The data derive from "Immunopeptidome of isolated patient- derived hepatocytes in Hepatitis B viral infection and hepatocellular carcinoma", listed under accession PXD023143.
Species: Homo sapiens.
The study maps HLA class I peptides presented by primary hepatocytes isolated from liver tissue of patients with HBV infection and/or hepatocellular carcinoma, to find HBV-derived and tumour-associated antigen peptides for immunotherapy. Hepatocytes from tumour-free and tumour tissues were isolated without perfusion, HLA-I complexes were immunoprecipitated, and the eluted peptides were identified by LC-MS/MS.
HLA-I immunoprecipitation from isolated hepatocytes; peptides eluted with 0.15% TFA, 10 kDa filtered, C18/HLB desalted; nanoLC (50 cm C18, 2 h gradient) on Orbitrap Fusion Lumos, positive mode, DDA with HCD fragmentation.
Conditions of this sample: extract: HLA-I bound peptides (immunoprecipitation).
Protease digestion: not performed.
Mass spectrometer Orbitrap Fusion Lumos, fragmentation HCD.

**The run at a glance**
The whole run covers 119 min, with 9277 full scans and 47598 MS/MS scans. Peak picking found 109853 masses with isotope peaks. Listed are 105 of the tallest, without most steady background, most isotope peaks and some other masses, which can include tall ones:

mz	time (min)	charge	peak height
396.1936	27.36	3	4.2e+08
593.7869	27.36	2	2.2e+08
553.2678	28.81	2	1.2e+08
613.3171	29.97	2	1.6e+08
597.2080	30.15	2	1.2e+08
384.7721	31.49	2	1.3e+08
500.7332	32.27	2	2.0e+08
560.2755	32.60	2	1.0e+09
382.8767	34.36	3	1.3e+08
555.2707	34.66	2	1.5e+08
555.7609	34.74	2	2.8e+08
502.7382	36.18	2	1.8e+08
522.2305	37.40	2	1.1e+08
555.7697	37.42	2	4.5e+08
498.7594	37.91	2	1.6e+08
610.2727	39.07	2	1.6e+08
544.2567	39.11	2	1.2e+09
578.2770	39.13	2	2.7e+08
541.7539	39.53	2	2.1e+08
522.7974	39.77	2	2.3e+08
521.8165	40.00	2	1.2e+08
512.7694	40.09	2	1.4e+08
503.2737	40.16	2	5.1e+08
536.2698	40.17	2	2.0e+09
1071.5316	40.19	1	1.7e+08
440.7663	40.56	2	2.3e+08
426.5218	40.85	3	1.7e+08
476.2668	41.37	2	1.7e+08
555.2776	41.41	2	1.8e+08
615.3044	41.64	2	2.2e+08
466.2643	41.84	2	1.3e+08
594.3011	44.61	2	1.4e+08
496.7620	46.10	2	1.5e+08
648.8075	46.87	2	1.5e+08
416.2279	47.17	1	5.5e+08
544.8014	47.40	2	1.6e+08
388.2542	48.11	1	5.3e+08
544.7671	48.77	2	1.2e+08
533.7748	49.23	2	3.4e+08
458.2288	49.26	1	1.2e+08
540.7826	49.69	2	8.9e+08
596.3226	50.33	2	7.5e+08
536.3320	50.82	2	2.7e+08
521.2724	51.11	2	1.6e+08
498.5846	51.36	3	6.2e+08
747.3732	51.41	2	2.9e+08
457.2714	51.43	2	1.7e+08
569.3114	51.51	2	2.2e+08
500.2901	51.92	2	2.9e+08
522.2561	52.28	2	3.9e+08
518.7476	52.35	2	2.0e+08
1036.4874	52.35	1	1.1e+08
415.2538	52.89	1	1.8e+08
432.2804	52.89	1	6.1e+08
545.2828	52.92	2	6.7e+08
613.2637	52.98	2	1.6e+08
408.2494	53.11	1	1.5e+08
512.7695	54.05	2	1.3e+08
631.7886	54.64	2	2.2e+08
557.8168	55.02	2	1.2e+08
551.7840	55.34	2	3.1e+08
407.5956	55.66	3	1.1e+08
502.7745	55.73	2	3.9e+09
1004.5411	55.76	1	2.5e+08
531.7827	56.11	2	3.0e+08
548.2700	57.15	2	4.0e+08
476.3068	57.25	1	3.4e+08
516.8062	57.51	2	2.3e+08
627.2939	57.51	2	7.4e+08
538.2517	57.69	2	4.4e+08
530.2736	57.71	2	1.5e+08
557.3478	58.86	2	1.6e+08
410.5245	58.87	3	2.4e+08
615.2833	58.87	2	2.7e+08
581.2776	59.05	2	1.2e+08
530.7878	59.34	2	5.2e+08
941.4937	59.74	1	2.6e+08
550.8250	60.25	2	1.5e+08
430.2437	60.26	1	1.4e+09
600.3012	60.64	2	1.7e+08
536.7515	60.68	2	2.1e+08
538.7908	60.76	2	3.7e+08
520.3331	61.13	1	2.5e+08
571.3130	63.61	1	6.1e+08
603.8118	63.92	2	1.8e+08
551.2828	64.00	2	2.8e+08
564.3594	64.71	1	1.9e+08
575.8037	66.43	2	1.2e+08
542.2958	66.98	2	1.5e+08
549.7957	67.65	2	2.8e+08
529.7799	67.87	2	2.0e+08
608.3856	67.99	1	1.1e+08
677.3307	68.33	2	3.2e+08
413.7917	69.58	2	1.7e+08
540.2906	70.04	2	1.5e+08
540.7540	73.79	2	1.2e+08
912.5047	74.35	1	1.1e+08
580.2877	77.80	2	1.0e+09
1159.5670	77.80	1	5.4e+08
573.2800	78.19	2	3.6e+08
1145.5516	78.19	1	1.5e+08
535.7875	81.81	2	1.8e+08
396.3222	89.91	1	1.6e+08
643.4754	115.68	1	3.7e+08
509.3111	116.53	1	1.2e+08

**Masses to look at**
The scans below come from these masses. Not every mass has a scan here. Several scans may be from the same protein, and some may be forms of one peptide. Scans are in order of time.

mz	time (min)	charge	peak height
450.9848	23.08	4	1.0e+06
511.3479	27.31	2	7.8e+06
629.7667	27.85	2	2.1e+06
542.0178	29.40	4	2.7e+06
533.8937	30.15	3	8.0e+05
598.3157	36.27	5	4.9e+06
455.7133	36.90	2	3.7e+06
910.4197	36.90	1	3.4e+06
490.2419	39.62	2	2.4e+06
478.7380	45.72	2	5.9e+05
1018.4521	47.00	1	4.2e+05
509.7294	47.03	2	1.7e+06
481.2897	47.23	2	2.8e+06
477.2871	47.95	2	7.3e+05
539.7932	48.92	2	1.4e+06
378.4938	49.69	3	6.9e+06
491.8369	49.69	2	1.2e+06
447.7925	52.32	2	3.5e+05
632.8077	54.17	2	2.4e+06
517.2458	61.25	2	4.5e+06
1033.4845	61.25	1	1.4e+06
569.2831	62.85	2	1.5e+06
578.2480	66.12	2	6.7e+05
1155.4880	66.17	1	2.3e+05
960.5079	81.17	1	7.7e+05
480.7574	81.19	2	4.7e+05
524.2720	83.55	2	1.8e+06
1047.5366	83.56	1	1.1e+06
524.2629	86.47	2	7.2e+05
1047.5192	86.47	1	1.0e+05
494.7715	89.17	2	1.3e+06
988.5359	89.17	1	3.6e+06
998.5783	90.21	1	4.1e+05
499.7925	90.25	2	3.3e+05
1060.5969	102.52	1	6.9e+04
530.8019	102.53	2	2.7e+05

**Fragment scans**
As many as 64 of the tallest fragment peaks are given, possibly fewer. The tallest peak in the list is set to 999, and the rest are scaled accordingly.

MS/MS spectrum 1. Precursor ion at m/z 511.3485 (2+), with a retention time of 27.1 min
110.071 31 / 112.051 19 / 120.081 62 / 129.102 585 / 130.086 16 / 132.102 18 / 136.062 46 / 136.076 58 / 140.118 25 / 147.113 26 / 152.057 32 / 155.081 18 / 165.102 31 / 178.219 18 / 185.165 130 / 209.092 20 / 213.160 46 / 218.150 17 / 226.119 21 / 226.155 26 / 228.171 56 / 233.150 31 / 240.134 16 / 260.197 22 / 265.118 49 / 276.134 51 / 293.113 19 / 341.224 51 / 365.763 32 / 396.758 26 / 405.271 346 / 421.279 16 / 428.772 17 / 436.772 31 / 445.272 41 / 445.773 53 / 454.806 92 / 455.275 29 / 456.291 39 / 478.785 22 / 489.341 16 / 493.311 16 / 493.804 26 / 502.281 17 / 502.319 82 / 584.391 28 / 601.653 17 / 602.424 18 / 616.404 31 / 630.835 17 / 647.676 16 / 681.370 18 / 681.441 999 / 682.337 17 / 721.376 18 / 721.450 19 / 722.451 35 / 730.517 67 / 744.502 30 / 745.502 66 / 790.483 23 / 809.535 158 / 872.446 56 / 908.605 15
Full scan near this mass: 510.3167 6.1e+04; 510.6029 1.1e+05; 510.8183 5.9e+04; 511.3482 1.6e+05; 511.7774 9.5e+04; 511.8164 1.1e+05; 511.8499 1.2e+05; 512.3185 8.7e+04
Candidates, best first:
- IVKPKPRAL | fairly high
Source protein: Phosphatidate phosphatase LPIN2 (LPIN2, Q92539)
Annotation: 132.102 (y1), 185.165 (a2), 213.160 (b2), 226.155 (internal KP), 228.171 (internal VK), 341.224 (y6²⁺), 396.758 (y7-NH3²⁺), 405.271 (y7²⁺), 421.279 (b4-NH3), 454.806 (y8²⁺), 456.291 (y4), 584.391 (y5), 681.441 (y6), 809.535 (y7), 908.605 (y8)

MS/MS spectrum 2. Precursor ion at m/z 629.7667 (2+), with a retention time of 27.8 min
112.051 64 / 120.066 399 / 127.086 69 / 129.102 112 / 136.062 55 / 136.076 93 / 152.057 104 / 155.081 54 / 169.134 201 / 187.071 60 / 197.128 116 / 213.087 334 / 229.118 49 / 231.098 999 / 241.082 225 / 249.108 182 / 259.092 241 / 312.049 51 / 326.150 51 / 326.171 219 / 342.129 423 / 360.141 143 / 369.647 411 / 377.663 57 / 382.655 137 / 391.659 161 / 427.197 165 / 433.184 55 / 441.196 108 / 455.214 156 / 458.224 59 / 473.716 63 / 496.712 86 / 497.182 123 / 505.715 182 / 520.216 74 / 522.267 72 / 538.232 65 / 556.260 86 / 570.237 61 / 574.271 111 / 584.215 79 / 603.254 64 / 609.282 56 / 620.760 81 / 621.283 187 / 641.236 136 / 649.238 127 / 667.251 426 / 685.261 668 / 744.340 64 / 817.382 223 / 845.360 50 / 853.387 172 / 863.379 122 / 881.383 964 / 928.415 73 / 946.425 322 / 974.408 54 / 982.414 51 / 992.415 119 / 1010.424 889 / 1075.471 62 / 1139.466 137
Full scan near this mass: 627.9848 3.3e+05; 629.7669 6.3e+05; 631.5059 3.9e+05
Candidates, best first:
- M[+15.9949]PDHSTPVEET | high
Source protein: Aldo-keto reductase family 7 member A3 (AKR7A3, O95154)
Annotation: 120.066 (y1), 169.134 (internal PV-CO), 197.128 (internal PV), 213.087 (internal PD), 229.118 (internal VE), 231.098 (y2-H2O), 241.082 (internal EE-H2O), 249.108 (y2), 259.092 (internal EE), 326.171 (internal PVE), 360.141 (y3-H2O), 382.655 (b7-H2O²⁺), 391.659 (b7²⁺), 433.184 (b4-CH4SO), 441.196 (b8²⁺), 455.214 (internal PVEE), 496.712 (b9-H2O²⁺), 497.182 (b4), 505.715 (b9²⁺), 520.216 (b5-CH4SO), 556.260 (y5-H2O), 570.237 (b10²⁺), 574.271 (y5), 584.215 (b5), 620.760 (precursor-H2O²⁺), 667.251 (b6-H2O), 685.261 (b6), 744.340 (y7-H2O), 817.382 (b8-CH4SO), 853.387 (a8), 863.379 (b8-H2O), 881.383 (b8), 946.425 (b9-CH4SO), 992.415 (b9-H2O), 1010.424 (b9), 1075.471 (b10-CH4SO), 1139.466 (b10)

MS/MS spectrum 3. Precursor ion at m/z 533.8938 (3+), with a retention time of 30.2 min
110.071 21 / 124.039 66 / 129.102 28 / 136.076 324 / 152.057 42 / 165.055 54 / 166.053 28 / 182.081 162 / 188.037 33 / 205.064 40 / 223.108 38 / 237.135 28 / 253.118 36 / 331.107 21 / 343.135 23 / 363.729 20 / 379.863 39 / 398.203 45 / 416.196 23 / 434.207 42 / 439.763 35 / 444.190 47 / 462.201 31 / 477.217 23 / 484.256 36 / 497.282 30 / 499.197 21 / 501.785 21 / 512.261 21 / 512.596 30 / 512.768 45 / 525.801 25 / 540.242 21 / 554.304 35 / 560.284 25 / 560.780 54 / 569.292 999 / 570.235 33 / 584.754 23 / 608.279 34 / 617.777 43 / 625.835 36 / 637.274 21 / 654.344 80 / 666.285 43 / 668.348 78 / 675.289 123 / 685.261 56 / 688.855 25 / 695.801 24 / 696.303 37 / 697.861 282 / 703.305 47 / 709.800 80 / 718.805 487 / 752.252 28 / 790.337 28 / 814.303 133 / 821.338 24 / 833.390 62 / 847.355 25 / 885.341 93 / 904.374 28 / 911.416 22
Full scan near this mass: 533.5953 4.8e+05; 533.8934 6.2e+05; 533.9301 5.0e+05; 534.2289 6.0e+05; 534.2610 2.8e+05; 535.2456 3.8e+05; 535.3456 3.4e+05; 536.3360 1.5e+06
Candidates, best first:
- YSDRSSGGSYRDSY | high
Source protein: Cold-inducible RNA-binding protein (CIRBP, Q14011)
Annotation: 136.076 (imm. Y), 182.081 (y1), 223.108 (a2), 540.242 (y4), 617.777 (y11²⁺), 666.285 (b12²⁺), 675.289 (y12²⁺), 703.305 (y5), 709.800 (b13²⁺), 718.805 (y13²⁺), 790.337 (y6), 847.355 (y7), 904.374 (y8)

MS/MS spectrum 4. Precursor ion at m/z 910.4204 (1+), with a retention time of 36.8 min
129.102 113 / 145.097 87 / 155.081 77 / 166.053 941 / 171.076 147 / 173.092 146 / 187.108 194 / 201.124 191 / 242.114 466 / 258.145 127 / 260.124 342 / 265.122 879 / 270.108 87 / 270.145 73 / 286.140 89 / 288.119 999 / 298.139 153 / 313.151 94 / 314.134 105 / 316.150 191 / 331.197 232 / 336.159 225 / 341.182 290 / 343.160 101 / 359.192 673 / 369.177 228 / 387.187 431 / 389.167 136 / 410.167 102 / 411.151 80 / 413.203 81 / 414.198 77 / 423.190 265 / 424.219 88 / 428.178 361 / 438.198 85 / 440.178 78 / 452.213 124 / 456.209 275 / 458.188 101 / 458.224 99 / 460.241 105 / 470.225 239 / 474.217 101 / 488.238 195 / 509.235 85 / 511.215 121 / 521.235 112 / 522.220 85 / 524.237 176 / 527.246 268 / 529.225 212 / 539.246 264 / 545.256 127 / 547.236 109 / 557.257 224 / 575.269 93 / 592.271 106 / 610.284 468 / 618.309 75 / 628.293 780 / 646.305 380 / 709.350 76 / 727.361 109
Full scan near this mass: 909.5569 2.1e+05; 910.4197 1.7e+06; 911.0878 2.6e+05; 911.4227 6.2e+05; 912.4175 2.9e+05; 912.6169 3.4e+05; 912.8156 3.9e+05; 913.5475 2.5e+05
Candidates, best first:
- TADVTSAVM[+15.9949] | high
Source protein: SCY1-like protein 2 (SCYL2, Q6P3W7)
Annotation: 145.097 (a2), 166.053 (y1), 173.092 (b2), 201.124 (y2-CH4SO), 258.145 (internal SAV), 260.124 (a3), 265.122 (y2), 286.140 (internal ADV), 288.119 (b3), 298.139 (internal DVT-H2O), 316.150 (internal DVT), 336.159 (y3), 359.192 (a4), 369.177 (b4-H2O), 387.187 (b4), 423.190 (y4), 460.241 (a5), 470.225 (b5-H2O), 488.238 (b5), 524.237 (y5), 557.257 (b6-H2O), 575.269 (b6), 618.309 (a7), 628.293 (b7-H2O), 646.305 (b7), 727.361 (b8-H2O)

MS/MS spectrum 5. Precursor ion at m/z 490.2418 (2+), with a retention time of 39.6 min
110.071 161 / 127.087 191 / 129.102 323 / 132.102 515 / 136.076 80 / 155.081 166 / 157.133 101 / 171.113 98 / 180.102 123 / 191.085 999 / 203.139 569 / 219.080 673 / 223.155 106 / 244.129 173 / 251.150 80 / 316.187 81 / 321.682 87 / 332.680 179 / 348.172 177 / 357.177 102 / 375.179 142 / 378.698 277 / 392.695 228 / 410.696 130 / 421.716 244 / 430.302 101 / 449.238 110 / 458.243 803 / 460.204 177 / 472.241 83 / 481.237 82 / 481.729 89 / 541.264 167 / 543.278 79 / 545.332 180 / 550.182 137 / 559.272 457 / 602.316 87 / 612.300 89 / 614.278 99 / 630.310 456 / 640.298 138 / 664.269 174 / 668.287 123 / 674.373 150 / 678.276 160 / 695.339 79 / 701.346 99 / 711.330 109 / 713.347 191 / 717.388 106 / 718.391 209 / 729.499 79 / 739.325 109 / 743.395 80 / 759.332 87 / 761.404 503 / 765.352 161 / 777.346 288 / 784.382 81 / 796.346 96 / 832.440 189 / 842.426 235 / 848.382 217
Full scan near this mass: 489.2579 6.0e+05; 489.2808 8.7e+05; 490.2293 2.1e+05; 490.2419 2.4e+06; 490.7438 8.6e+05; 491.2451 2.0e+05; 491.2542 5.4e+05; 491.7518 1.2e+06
Candidates, best first:
- M[+15.9949]ASEDKVAL | high
Source protein: FYVE, RhoGEF and PH domain-containing protein 5 (FGD5, Q6ZNL6)
Annotation: 132.102 (y1), 155.081 (b2-CH4SO), 191.085 (a2), 203.139 (y2), 219.080 (b2), 430.302 (y4), 458.243 (precursor-CH4SO²⁺), 460.204 (internal SEDK), 472.241 (internal EDKV), 481.237 (precursor-H2O²⁺), 481.729 (precursor-NH3²⁺), 545.332 (y5), 550.182 (b5), 614.278 (b6-CH4SO), 674.373 (y6), 678.276 (b6), 713.347 (b7-CH4SO), 743.395 (y7-H2O), 759.332 (b7-H2O), 761.404 (y7), 777.346 (b7), 784.382 (b8-CH4SO), 832.440 (y8), 848.382 (b8)

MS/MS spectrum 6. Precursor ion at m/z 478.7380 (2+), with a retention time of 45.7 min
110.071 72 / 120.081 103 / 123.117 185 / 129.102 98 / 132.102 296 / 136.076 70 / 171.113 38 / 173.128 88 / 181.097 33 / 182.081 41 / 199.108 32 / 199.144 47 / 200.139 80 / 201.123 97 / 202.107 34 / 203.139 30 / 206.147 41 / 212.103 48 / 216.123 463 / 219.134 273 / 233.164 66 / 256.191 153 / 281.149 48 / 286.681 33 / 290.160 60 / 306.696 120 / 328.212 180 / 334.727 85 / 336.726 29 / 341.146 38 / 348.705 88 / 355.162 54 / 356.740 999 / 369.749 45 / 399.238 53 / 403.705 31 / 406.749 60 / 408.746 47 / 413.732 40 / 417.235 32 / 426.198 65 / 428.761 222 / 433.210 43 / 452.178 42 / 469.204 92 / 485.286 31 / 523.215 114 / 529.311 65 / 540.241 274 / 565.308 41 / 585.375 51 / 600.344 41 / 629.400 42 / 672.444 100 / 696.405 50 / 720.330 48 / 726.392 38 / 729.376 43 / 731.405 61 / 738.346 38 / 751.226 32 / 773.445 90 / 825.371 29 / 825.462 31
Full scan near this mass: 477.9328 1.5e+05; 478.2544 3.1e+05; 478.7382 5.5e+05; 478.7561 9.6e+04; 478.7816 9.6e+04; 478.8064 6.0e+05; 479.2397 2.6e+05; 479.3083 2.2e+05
Candidates, best first:
- NPEQAPTSL | high
Source protein: Caspase-10 (CASP10, Q92851)
Annotation: 132.102 (y1), 201.123 (y2-H2O), 212.103 (b2), 219.134 (y2), 341.146 (b3), 355.162 (internal PEQ), 417.235 (y4), 426.198 (internal PEQA), 452.178 (b4-NH3), 469.204 (b4), 523.215 (b5-NH3), 540.241 (b5), 720.330 (b7-H2O), 738.346 (b7), 825.371 (b8)

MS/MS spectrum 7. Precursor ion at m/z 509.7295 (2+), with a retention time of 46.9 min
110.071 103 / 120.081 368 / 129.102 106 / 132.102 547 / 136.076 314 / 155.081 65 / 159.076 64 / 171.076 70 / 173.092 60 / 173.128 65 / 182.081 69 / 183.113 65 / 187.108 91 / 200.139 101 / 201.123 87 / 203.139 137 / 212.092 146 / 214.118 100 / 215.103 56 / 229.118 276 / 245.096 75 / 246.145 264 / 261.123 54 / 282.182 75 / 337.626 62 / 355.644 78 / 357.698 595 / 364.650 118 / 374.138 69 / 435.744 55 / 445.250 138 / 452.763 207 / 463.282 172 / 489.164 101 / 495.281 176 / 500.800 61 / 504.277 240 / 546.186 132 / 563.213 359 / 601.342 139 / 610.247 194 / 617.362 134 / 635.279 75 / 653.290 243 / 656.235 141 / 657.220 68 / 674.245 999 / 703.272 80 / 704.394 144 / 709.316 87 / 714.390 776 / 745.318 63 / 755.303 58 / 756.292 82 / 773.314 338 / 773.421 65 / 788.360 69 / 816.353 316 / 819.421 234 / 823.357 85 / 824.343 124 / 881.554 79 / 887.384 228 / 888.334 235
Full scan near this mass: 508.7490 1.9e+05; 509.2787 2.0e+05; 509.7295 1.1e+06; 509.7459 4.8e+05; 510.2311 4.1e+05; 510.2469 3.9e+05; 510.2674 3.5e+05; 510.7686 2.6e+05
Candidates, best first:
- M[+15.9949]PEDGQVNI | high
Source protein: Leucine-zipper-like transcriptional regulator 1 (LZTR1, Q8N653)
Annotation: 132.102 (y1), 229.118 (y2-NH3), 245.096 (b2), 246.145 (y2), 374.138 (b3), 489.164 (b4), 546.186 (b5), 610.247 (b6-CH4SO), 656.235 (b6-H2O), 657.220 (b6-NH3), 674.245 (b6), 709.316 (b7-CH4SO), 745.318 (a7), 755.303 (b7-H2O), 756.292 (b7-NH3), 773.314 (b7), 823.357 (b8-CH4SO)

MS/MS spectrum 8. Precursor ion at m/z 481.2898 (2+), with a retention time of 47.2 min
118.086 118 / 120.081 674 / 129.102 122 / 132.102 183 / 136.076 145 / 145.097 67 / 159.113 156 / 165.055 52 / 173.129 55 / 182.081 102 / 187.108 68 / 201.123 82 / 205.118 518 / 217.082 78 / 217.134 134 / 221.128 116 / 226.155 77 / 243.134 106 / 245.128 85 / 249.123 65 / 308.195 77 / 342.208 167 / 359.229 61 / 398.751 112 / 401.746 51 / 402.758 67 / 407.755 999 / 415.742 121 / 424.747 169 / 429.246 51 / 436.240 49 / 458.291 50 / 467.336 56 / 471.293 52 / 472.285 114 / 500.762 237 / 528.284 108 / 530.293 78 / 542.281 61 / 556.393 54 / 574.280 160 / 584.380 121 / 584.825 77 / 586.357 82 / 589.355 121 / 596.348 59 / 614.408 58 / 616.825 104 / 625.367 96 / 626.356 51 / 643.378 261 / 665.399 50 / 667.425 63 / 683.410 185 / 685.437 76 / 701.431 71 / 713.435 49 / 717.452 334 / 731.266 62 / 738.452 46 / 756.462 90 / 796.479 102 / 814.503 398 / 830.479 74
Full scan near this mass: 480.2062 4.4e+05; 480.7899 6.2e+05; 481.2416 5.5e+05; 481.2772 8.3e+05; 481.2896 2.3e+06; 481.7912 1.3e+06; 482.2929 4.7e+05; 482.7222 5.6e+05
Candidates, best first:
- FPKKISEL | high
Source protein: Proteasome activator complex subunit 1 (PSME1, Q06323)
Annotation: 120.081 (imm. F), 132.102 (y1), 173.129 (internal IS-CO), 201.123 (internal IS), 217.082 (internal SE), 217.134 (a2), 226.155 (internal PK), 243.134 (y2-H2O), 245.128 (b2), 359.229 (y6²⁺), 398.751 (y7-H2O²⁺), 407.755 (y7²⁺), 415.742 (b7²⁺), 467.336 (internal PKKI), 472.285 (precursor-H2O²⁺), 589.355 (y5), 614.408 (b5), 683.410 (internal PKKISE), 701.431 (b6), 717.452 (y6), 814.503 (y7), 830.479 (b7)

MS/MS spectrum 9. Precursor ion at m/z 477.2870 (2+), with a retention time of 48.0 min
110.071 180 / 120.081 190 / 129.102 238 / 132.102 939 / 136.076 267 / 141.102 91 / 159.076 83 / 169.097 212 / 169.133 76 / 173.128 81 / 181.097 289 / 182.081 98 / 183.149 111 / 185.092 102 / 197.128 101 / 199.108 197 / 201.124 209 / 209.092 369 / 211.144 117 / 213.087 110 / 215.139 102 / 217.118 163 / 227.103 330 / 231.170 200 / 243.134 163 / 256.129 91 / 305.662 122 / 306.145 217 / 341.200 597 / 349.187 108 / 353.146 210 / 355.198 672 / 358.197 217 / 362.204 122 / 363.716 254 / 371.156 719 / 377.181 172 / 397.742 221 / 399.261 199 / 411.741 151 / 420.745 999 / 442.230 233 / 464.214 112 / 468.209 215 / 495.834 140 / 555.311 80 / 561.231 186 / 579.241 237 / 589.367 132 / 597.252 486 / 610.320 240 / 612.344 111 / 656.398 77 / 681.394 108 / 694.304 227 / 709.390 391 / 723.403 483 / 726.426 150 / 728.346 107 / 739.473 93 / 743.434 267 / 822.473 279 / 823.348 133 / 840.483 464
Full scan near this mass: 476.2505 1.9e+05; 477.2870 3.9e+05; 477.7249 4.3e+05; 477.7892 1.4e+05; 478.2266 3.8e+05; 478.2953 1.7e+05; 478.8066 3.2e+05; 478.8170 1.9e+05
Candidates, best first:
- IPSKEPAVL | fairly high
Source protein: SCY1-like protein 2 (SCYL2, Q6P3W7)
Annotation: 132.102 (y1), 183.149 (a2), 211.144 (b2), 231.170 (y2), 355.198 (internal KEP), 362.204 (b7²⁺), 399.261 (y4), 411.741 (b8²⁺), 420.745 (y8²⁺), 442.230 (internal PSKE), 555.311 (b5), 610.320 (internal PSKEPA), 656.398 (y6), 723.403 (b7), 743.434 (y7), 822.473 (b8), 840.483 (y8)

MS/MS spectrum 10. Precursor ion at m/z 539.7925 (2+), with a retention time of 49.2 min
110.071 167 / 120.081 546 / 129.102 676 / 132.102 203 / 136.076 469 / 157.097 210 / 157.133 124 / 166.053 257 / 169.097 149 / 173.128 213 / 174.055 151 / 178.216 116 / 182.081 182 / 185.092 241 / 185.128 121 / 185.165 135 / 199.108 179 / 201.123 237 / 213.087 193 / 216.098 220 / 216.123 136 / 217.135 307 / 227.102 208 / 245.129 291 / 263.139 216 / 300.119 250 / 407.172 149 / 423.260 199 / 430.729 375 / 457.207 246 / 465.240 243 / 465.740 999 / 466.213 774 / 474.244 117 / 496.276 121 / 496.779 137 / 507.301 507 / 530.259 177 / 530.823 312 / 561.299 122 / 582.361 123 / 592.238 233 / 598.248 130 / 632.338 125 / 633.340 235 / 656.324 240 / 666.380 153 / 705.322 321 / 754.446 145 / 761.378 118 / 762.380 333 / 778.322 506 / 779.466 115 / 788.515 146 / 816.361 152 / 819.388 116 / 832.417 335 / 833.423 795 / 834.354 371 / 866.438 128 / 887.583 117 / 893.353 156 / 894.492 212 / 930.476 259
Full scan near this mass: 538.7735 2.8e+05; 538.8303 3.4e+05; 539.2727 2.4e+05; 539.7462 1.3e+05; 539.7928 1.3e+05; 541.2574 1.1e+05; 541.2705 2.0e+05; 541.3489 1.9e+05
Candidates, best first:
- SPDIKDYKL | high
Source protein: SCY1-like protein 2 (SCYL2, Q6P3W7)
Annotation: 132.102 (y1), 136.076 (imm. Y), 157.097 (a2), 185.092 (b2), 300.119 (b3), 423.260 (y3), 465.240 (b8-H2O²⁺), 474.244 (b8²⁺), 496.276 (y8²⁺), 496.779 (y8²⁺ 13C), 656.324 (b6), 666.380 (y5), 779.466 (y6), 819.388 (b7), 894.492 (y7)
Probably mixed in: FPAEAGRDTL (2+), giving 245.129 (b2), 561.299 (y5), 632.338 (y6), 761.378 (y7), 832.417 (y8)

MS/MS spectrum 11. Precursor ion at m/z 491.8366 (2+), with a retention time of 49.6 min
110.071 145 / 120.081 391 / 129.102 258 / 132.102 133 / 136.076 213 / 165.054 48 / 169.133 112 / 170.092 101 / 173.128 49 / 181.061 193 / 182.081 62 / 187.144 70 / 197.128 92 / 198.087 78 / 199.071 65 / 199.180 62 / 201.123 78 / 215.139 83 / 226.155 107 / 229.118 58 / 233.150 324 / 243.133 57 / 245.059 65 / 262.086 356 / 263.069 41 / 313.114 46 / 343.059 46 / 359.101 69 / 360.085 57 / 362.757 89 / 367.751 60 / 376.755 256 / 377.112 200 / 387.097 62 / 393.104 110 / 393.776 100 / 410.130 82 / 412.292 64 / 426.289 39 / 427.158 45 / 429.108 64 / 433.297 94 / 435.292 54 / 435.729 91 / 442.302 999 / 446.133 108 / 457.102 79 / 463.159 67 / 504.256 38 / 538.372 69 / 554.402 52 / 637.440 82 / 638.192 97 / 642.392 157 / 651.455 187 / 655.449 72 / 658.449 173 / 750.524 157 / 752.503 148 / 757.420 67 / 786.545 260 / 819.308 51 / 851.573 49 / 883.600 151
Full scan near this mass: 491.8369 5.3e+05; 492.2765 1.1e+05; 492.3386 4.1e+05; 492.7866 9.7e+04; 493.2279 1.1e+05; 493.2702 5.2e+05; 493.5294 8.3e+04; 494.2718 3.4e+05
Candidates, best first:
- VPKAKIITI | high
Source protein: Bifunctional heparan sulfate N-deacetylase/N-sulfotransferase 3 (NDST3, O95803) (or a close relative)
Annotation: 132.102 (y1), 169.133 (a2), 197.128 (b2), 215.139 (y2-H2O), 233.150 (y2), 393.776 (y7²⁺), 426.289 (b8²⁺), 433.297 (y8-H2O²⁺), 442.302 (y8²⁺), 538.372 (internal PKAKI), 637.440 (b6), 651.455 (internal PKAKII), 658.449 (y6), 750.524 (b7), 786.545 (y7), 851.573 (b8), 883.600 (y8)

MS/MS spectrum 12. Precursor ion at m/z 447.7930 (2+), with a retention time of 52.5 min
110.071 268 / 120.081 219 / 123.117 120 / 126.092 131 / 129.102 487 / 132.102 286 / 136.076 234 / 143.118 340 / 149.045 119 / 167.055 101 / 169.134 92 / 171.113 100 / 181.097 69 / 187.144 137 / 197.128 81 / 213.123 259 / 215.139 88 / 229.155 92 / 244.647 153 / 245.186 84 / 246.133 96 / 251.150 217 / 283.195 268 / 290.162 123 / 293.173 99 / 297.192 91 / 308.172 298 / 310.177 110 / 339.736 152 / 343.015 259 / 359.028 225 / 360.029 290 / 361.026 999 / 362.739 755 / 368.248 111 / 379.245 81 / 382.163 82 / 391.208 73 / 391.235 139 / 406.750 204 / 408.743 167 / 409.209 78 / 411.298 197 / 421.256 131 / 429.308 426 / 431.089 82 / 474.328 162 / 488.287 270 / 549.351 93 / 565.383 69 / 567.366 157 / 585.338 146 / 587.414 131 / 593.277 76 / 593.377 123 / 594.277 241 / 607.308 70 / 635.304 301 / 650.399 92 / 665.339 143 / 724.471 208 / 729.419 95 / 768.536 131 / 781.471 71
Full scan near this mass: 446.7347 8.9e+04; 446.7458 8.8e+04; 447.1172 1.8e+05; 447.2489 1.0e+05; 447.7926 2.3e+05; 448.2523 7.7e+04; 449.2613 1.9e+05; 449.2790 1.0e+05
Candidates, best first:
- AVHLKTLL | high
Source protein: Proline-rich nuclear receptor coactivator 1 (PNRC1, Q12796)
Annotation: 110.071 (imm. H), 132.102 (y1), 143.118 (a2), 171.113 (b2), 229.155 (y4-NH3²⁺), 245.186 (y2), 290.162 (b3-H2O), 308.172 (b3), 362.739 (y6²⁺), 379.245 (internal HLK), 421.256 (b4), 474.328 (y4), 549.351 (b5), 587.414 (y5), 650.399 (b6), 724.471 (y6)

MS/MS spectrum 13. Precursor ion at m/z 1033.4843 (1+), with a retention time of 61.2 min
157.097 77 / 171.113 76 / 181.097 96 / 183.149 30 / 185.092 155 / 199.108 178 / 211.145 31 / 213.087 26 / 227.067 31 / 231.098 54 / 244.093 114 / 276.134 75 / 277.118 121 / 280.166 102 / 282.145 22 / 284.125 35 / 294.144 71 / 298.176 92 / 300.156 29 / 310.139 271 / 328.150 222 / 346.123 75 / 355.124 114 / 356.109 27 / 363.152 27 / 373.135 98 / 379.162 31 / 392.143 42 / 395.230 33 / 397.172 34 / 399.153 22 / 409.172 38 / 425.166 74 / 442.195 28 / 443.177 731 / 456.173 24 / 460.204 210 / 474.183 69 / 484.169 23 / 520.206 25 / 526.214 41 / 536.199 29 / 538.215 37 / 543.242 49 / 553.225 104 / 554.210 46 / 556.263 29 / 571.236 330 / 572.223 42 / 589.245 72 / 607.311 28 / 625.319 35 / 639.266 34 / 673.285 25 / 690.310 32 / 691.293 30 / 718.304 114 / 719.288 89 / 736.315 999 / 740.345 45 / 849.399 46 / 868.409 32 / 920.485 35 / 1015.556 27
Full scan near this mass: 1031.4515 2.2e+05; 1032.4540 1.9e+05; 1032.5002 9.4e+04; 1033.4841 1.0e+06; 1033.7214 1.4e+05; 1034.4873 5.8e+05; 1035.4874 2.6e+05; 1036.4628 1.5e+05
Candidates, best first:
- SPIPTEDQF | high
Source protein: Phosphatidate phosphatase LPIN2 (LPIN2, Q92539)
Annotation: 157.097 (a2), 185.092 (b2), 276.134 (y2-H2O), 294.144 (y2), 298.176 (b3), 310.139 (internal PTE-H2O), 328.150 (internal PTE), 346.123 (internal TED), 355.124 (internal EDQ-H2O), 373.135 (internal EDQ), 395.230 (b4), 409.172 (y3), 443.177 (internal PTED), 474.183 (internal TEDQ), 520.206 (y4-H2O), 538.215 (y4), 571.236 (internal PTEDQ), 607.311 (b6-H2O), 625.319 (b6), 639.266 (y5), 718.304 (y6-H2O), 719.288 (y6-NH3), 736.315 (y6), 740.345 (b7), 849.399 (y7), 868.409 (b8)

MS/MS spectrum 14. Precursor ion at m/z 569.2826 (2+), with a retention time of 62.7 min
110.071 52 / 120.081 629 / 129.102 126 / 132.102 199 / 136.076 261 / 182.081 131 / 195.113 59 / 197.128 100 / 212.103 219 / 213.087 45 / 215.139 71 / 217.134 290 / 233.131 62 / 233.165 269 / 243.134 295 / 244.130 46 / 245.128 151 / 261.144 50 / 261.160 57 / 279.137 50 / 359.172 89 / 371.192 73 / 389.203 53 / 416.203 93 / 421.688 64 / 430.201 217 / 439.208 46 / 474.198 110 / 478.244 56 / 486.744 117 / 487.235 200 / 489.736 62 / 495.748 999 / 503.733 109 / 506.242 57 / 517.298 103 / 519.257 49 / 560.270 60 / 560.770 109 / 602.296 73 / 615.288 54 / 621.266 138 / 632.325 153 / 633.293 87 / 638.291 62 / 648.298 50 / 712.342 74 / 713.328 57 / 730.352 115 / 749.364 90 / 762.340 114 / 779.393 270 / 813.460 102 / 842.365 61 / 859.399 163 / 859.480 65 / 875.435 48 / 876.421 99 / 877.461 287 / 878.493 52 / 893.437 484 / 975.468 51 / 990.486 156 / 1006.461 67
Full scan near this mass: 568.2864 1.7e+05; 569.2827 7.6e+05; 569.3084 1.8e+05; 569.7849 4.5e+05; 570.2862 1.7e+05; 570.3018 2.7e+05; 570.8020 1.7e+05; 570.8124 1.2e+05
Candidates, best first:
- FPNFDKQEL | high
Source protein: SWI/SNF-related matrix-associated actin-dependent regulator of chromatin subfamily A containing DEAD/H box 1 (SMARCAD1, Q9H4L7)
Annotation: 120.081 (imm. F), 132.102 (y1), 212.103 (internal PN), 217.134 (a2), 243.134 (y2-H2O), 244.130 (internal DK), 245.128 (b2), 261.144 (y2), 359.172 (b3), 371.192 (y3-H2O), 389.203 (y3), 474.198 (internal PNFD), 478.244 (a4), 486.744 (y8-H2O²⁺), 487.235 (y8-NH3²⁺), 495.748 (y8²⁺), 503.733 (b8²⁺), 506.242 (b4), 517.298 (y4), 519.257 (internal FDKQ), 560.770 (precursor-NH3²⁺), 602.296 (internal PNFDK), 621.266 (b5), 632.325 (y5), 730.352 (internal PNFDKQ), 749.364 (b6), 779.393 (y6), 893.437 (y7), 990.486 (y8), 1006.461 (b8)

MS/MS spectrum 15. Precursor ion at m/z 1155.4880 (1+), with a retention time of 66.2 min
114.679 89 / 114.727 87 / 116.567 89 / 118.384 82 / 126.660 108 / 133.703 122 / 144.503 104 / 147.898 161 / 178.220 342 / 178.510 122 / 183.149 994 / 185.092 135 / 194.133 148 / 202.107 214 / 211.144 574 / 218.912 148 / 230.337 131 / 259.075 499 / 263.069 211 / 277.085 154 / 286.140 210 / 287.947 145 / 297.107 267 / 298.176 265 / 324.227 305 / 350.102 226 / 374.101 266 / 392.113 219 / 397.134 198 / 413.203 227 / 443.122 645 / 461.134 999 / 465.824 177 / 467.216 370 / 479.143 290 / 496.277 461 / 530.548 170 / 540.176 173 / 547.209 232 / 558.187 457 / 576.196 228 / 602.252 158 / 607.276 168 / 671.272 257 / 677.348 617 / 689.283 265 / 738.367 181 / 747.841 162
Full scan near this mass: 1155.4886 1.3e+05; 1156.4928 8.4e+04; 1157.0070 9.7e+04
Candidates, best first:
- EM[+15.9949]DSPILGDY | high
Source protein: Protein LDOC1 (LDOC1, O95751)
Annotation: 277.085 (b2), 286.140 (internal LGD), 297.107 (y2), 298.176 (internal SPI), 324.227 (internal PIL), 350.102 (internal M[+15.9949]DS), 392.113 (b3), 413.203 (internal DSPI), 467.216 (y4), 479.143 (b4), 496.277 (internal PILGD), 558.187 (b5-H2O), 576.196 (b5), 671.272 (b6-H2O), 677.348 (y6), 689.283 (b6), 738.367 (b7-CH4SO)

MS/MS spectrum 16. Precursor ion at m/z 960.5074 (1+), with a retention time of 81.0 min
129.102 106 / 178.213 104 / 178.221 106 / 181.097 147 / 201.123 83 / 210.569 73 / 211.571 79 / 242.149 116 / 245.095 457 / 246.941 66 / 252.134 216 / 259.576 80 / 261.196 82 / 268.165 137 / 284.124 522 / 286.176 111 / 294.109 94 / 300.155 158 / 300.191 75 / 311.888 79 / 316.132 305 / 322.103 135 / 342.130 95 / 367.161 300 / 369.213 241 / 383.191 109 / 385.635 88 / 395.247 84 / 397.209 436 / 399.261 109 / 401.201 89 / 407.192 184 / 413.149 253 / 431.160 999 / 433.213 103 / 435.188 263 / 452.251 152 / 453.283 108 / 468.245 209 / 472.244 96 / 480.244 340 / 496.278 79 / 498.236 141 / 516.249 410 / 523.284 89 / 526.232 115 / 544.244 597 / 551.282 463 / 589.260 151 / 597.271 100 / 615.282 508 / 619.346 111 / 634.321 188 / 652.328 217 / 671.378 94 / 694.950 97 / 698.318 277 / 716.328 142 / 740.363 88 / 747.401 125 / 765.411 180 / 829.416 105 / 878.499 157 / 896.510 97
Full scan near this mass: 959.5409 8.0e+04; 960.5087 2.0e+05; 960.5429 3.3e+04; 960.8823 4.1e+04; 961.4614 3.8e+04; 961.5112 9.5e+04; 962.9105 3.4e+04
Candidates, best first:
- M[+15.9949]PADIATLL | high
Source protein: SWI/SNF-related matrix-associated actin-dependent regulator of chromatin subfamily A containing DEAD/H box 1 (SMARCAD1, Q9H4L7)
Annotation: 181.097 (b2-CH4SO), 245.095 (b2), 252.134 (b3-CH4SO), 268.165 (internal IAT-H2O), 284.124 (internal PAD), 286.176 (internal IAT), 300.155 (internal ADI), 316.132 (b3), 367.161 (b4-CH4SO), 397.209 (internal PADI), 399.261 (y4-H2O), 401.201 (internal DIAT), 413.149 (b4-H2O), 431.160 (b4), 468.245 (internal PADIA), 480.244 (b5-CH4SO), 516.249 (a5), 526.232 (b5-H2O), 544.244 (b5), 551.282 (b6-CH4SO), 597.271 (b6-H2O), 615.282 (b6), 652.328 (b7-CH4SO), 698.318 (b7-H2O), 716.328 (b7), 765.411 (b8-CH4SO), 829.416 (b8), 896.510 (precursor-CH4SO)

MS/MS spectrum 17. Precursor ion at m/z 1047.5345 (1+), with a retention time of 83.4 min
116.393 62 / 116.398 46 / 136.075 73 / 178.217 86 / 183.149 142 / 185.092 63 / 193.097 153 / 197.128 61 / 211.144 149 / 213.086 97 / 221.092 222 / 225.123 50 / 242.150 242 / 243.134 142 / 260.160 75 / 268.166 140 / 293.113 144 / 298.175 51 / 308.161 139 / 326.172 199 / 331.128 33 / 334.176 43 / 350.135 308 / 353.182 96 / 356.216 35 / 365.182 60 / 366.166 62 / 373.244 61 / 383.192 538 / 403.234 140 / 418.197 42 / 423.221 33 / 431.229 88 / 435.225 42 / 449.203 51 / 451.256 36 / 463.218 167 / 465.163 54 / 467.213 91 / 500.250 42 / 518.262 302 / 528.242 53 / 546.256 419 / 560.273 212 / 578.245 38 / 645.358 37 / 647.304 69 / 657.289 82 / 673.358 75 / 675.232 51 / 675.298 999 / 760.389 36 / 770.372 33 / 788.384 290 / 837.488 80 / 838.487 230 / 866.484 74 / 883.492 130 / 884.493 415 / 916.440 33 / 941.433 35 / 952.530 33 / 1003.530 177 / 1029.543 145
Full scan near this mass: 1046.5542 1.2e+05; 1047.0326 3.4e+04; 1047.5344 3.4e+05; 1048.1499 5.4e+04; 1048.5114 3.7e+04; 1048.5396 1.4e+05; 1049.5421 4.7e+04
Candidates, best first:
- DPLGYEIQL | high
Source protein: Nuclear pore complex protein Nup107 (NUP107, P57740)
Annotation: 136.075 (imm. Y), 185.092 (a2), 213.086 (b2), 242.150 (y2-H2O), 260.160 (y2), 268.166 (internal PLG), 298.175 (a3), 326.172 (b3), 334.176 (internal LGY), 350.135 (internal GYE), 365.182 (b4-H2O), 373.244 (y3), 383.192 (b4), 431.229 (internal PLGY), 463.218 (internal LGYE), 518.262 (a5), 528.242 (b5-H2O), 546.256 (b5), 560.273 (internal PLGYE), 647.304 (a6), 657.289 (b6-H2O), 673.358 (internal PLGYEI), 675.298 (b6), 760.389 (a7), 770.372 (b7-H2O), 788.384 (b7), 916.440 (b8)

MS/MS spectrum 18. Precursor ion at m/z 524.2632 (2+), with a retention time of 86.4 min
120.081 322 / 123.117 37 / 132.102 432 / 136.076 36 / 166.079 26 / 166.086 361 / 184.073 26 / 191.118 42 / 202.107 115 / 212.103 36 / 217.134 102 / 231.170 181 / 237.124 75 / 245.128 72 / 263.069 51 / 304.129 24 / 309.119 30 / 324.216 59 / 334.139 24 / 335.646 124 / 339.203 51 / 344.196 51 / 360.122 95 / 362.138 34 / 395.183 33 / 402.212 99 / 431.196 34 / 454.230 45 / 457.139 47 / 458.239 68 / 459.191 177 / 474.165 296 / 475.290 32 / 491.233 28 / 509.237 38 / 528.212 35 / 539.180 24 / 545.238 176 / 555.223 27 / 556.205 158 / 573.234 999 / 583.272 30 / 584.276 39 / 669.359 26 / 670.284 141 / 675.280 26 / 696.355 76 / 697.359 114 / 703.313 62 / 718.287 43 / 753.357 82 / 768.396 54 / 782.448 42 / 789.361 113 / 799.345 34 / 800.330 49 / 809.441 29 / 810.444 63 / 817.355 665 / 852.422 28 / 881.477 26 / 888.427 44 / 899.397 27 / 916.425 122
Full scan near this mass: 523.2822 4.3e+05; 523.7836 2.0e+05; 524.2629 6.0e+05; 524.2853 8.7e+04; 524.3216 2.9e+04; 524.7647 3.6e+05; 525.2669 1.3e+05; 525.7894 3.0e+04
Candidates, best first:
- NPDM[+15.9949]VPFVL | high
Source protein: SCY1-like protein 2 (SCYL2, Q6P3W7)
Annotation: 120.081 (imm. F), 132.102 (y1), 212.103 (b2), 217.134 (internal PF-CO), 231.170 (y2), 245.128 (internal PF), 263.069 (internal DM[+15.9949]), 309.119 (b3-H2O), 344.196 (internal VPF), 360.122 (internal PDM[+15.9949]), 362.138 (internal DM[+15.9949]V), 457.139 (b4-NH3), 459.191 (internal PDM[+15.9949]V), 474.165 (b4), 475.290 (y4), 491.233 (internal M[+15.9949]VPF), 509.237 (b5-CH4SO), 545.238 (a5), 555.223 (b5-H2O), 556.205 (b5-NH3), 573.234 (b5), 670.284 (b6), 703.313 (internal PDM[+15.9949]VPF), 753.357 (b7-CH4SO), 789.361 (a7), 799.345 (b7-H2O), 800.330 (b7-NH3), 817.355 (b7), 852.422 (b8-CH4SO), 888.427 (a8), 899.397 (b8-NH3), 916.425 (b8)

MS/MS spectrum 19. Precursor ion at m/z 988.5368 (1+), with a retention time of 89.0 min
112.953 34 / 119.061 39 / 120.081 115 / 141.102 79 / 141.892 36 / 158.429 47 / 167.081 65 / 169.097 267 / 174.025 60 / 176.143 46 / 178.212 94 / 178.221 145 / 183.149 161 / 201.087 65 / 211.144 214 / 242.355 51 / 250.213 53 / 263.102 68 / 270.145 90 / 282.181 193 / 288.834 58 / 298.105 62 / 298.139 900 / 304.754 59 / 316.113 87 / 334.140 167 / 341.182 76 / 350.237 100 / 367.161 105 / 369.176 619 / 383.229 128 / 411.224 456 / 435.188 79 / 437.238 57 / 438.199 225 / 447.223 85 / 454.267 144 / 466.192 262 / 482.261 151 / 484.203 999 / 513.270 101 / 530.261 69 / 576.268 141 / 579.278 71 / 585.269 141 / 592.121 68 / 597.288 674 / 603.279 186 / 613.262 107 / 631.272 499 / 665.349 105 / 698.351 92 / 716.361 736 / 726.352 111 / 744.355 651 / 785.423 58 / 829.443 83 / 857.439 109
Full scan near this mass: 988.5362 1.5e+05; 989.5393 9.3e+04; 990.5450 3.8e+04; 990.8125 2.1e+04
Candidates, best first:
- IPAEADFLL | high
Source protein: Caspase-10 (CASP10, Q92851)
Annotation: 120.081 (imm. F), 183.149 (a2), 211.144 (b2), 282.181 (b3), 298.105 (internal EAD-H2O), 298.139 (internal PAE), 316.113 (internal EAD), 334.140 (internal ADF), 369.176 (internal PAEA), 383.229 (a4), 411.224 (b4), 447.223 (internal ADFL), 454.267 (a5), 482.261 (b5), 484.203 (internal PAEAD), 579.278 (b6-H2O), 597.288 (b6), 631.272 (internal PAEADF), 716.361 (a7), 726.352 (b7-H2O), 744.355 (b7), 829.443 (a8), 857.439 (b8)

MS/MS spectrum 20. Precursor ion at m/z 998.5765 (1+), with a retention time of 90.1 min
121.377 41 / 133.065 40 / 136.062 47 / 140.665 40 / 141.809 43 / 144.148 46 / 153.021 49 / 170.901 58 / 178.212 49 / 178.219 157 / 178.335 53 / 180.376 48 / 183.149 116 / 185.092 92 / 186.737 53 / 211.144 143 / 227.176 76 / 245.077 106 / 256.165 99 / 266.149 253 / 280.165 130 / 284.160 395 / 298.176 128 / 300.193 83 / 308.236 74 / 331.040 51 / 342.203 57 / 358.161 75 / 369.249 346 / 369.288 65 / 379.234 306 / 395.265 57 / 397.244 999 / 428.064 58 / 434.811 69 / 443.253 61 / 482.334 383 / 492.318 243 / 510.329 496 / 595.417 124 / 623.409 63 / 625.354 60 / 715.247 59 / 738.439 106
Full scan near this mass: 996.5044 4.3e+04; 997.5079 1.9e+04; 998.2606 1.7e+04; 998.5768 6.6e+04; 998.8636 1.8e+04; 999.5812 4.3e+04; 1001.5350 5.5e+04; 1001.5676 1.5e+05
Candidates, best first:
- LPSVLIDEL | high
Source protein: Protein MMS22-like (MMS22L, Q6ZRQ5)
Annotation: 183.149 (a2), 185.092 (internal PS), 211.144 (b2), 227.176 (internal LI), 245.077 (internal DE), 266.149 (internal PSV-H2O), 284.160 (internal PSV), 298.176 (b3), 300.193 (internal SVL), 342.203 (internal LID), 358.161 (y3-H2O), 369.249 (a4), 379.234 (b4-H2O), 397.244 (b4), 482.334 (a5), 492.318 (b5-H2O), 510.329 (b5), 595.417 (a6), 623.409 (b6), 625.354 (internal PSVLID), 738.439 (b7)

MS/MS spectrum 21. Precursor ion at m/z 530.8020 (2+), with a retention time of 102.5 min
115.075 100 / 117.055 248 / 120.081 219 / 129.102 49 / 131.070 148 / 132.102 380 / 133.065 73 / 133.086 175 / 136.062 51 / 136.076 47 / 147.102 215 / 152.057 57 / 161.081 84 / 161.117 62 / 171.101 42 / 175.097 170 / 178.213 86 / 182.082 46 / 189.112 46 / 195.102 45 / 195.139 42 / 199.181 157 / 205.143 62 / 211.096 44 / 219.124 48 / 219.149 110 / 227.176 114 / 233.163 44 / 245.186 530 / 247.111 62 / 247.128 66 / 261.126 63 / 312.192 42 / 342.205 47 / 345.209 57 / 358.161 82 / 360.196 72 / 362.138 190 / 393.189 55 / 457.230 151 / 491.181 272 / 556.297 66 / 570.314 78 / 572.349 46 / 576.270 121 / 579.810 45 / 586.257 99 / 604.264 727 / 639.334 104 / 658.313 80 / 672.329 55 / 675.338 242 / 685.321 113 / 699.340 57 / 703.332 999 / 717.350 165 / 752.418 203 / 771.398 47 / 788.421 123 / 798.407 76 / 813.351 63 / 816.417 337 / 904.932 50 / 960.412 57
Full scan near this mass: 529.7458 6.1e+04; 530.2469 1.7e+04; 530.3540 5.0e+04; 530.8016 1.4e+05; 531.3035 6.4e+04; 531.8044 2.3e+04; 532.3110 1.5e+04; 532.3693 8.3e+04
Candidates, best first:
- M[+15.9949]VDELVLLL | high
Source protein: Protein LDOC1 (LDOC1, O95751)
Annotation: 132.102 (y1), 227.176 (y2-H2O), 245.186 (y2), 247.111 (b2), 342.205 (internal ELV), 358.161 (internal DEL), 362.138 (b3), 457.230 (internal VDEL), 491.181 (b4), 576.270 (a5), 586.257 (b5-H2O), 604.264 (b5), 639.334 (b6-CH4SO), 675.338 (a6), 685.321 (b6-H2O), 703.332 (b6), 752.418 (b7-CH4SO), 788.421 (a7), 798.407 (b7-H2O), 816.417 (b7)

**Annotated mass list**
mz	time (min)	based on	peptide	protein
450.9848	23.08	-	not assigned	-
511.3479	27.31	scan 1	IVKPKPRAL	LPIN2
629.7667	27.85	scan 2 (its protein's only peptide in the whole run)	M[+15.9949]PDHSTPVEET	AKR7A3 (rests on one peptide)
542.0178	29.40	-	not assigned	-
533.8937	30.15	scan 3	YSDRSSGGSYRDSY	CIRBP
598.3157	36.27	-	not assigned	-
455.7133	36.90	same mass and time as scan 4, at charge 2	TADVTSAVM[+15.9949]	SCYL2
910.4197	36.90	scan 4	TADVTSAVM[+15.9949]	SCYL2
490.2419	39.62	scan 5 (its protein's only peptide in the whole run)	M[+15.9949]ASEDKVAL	FGD5 (rests on one peptide)
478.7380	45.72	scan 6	NPEQAPTSL	CASP10
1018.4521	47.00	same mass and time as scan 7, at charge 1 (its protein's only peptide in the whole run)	M[+15.9949]PEDGQVNI	LZTR1 (rests on one peptide)
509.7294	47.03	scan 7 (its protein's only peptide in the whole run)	M[+15.9949]PEDGQVNI	LZTR1 (rests on one peptide)
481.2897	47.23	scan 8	FPKKISEL	PSME1
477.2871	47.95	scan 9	IPSKEPAVL	SCYL2
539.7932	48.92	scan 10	SPDIKDYKL	SCYL2
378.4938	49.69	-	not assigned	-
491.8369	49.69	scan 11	VPKAKIITI	NDST3 (or a close relative)
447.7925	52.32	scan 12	AVHLKTLL	PNRC1
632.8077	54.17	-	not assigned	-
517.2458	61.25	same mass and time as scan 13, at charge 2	SPIPTEDQF	LPIN2
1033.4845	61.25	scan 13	SPIPTEDQF	LPIN2
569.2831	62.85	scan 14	FPNFDKQEL	SMARCAD1
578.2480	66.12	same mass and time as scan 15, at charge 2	EM[+15.9949]DSPILGDY	LDOC1
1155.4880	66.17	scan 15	EM[+15.9949]DSPILGDY	LDOC1
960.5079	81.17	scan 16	M[+15.9949]PADIATLL	SMARCAD1
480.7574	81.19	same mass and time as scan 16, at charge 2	M[+15.9949]PADIATLL	SMARCAD1
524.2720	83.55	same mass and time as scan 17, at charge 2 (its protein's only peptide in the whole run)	DPLGYEIQL	NUP107 (rests on one peptide)
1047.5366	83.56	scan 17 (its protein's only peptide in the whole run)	DPLGYEIQL	NUP107 (rests on one peptide)
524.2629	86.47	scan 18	NPDM[+15.9949]VPFVL	SCYL2
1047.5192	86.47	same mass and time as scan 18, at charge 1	NPDM[+15.9949]VPFVL	SCYL2
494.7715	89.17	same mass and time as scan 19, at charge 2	IPAEADFLL	CASP10
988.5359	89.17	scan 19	IPAEADFLL	CASP10
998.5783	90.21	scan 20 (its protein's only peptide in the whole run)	LPSVLIDEL	MMS22L (rests on one peptide)
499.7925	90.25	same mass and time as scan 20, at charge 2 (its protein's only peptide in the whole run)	LPSVLIDEL	MMS22L (rests on one peptide)
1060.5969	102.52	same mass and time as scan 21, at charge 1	M[+15.9949]VDELVLLL	LDOC1
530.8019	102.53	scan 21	M[+15.9949]VDELVLLL	LDOC1

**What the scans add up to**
- Scans 1 and 13: 2 peptides of Phosphatidate phosphatase LPIN2 (LPIN2, Q92539). These scans cover residues 106-114 and 324-332 of its 896 residues.
- Scans 4, 9, 10 and 18: 4 peptides of SCY1-like protein 2 (SCYL2, Q6P3W7). These scans cover residues 16-24, 141-149, 382-390 and 535-543 of its 929 residues.
- Scans 6 and 19: 2 peptides of Caspase-10 (CASP10, Q92851). These scans cover residues 418-426 and 430-438 of its 521 residues.
- Scans 14 and 16: 2 peptides of SWI/SNF-related matrix-associated actin-dependent regulator of chromatin subfamily A containing DEAD/H box 1 (SMARCAD1, Q9H4L7). These scans cover residues 263-271 and 1012-1020 of its 1026 residues.
- Scans 15 and 21: 2 peptides of Protein LDOC1 (LDOC1, O95751). These scans cover residues 1-9 and 109-118 of its 146 residues.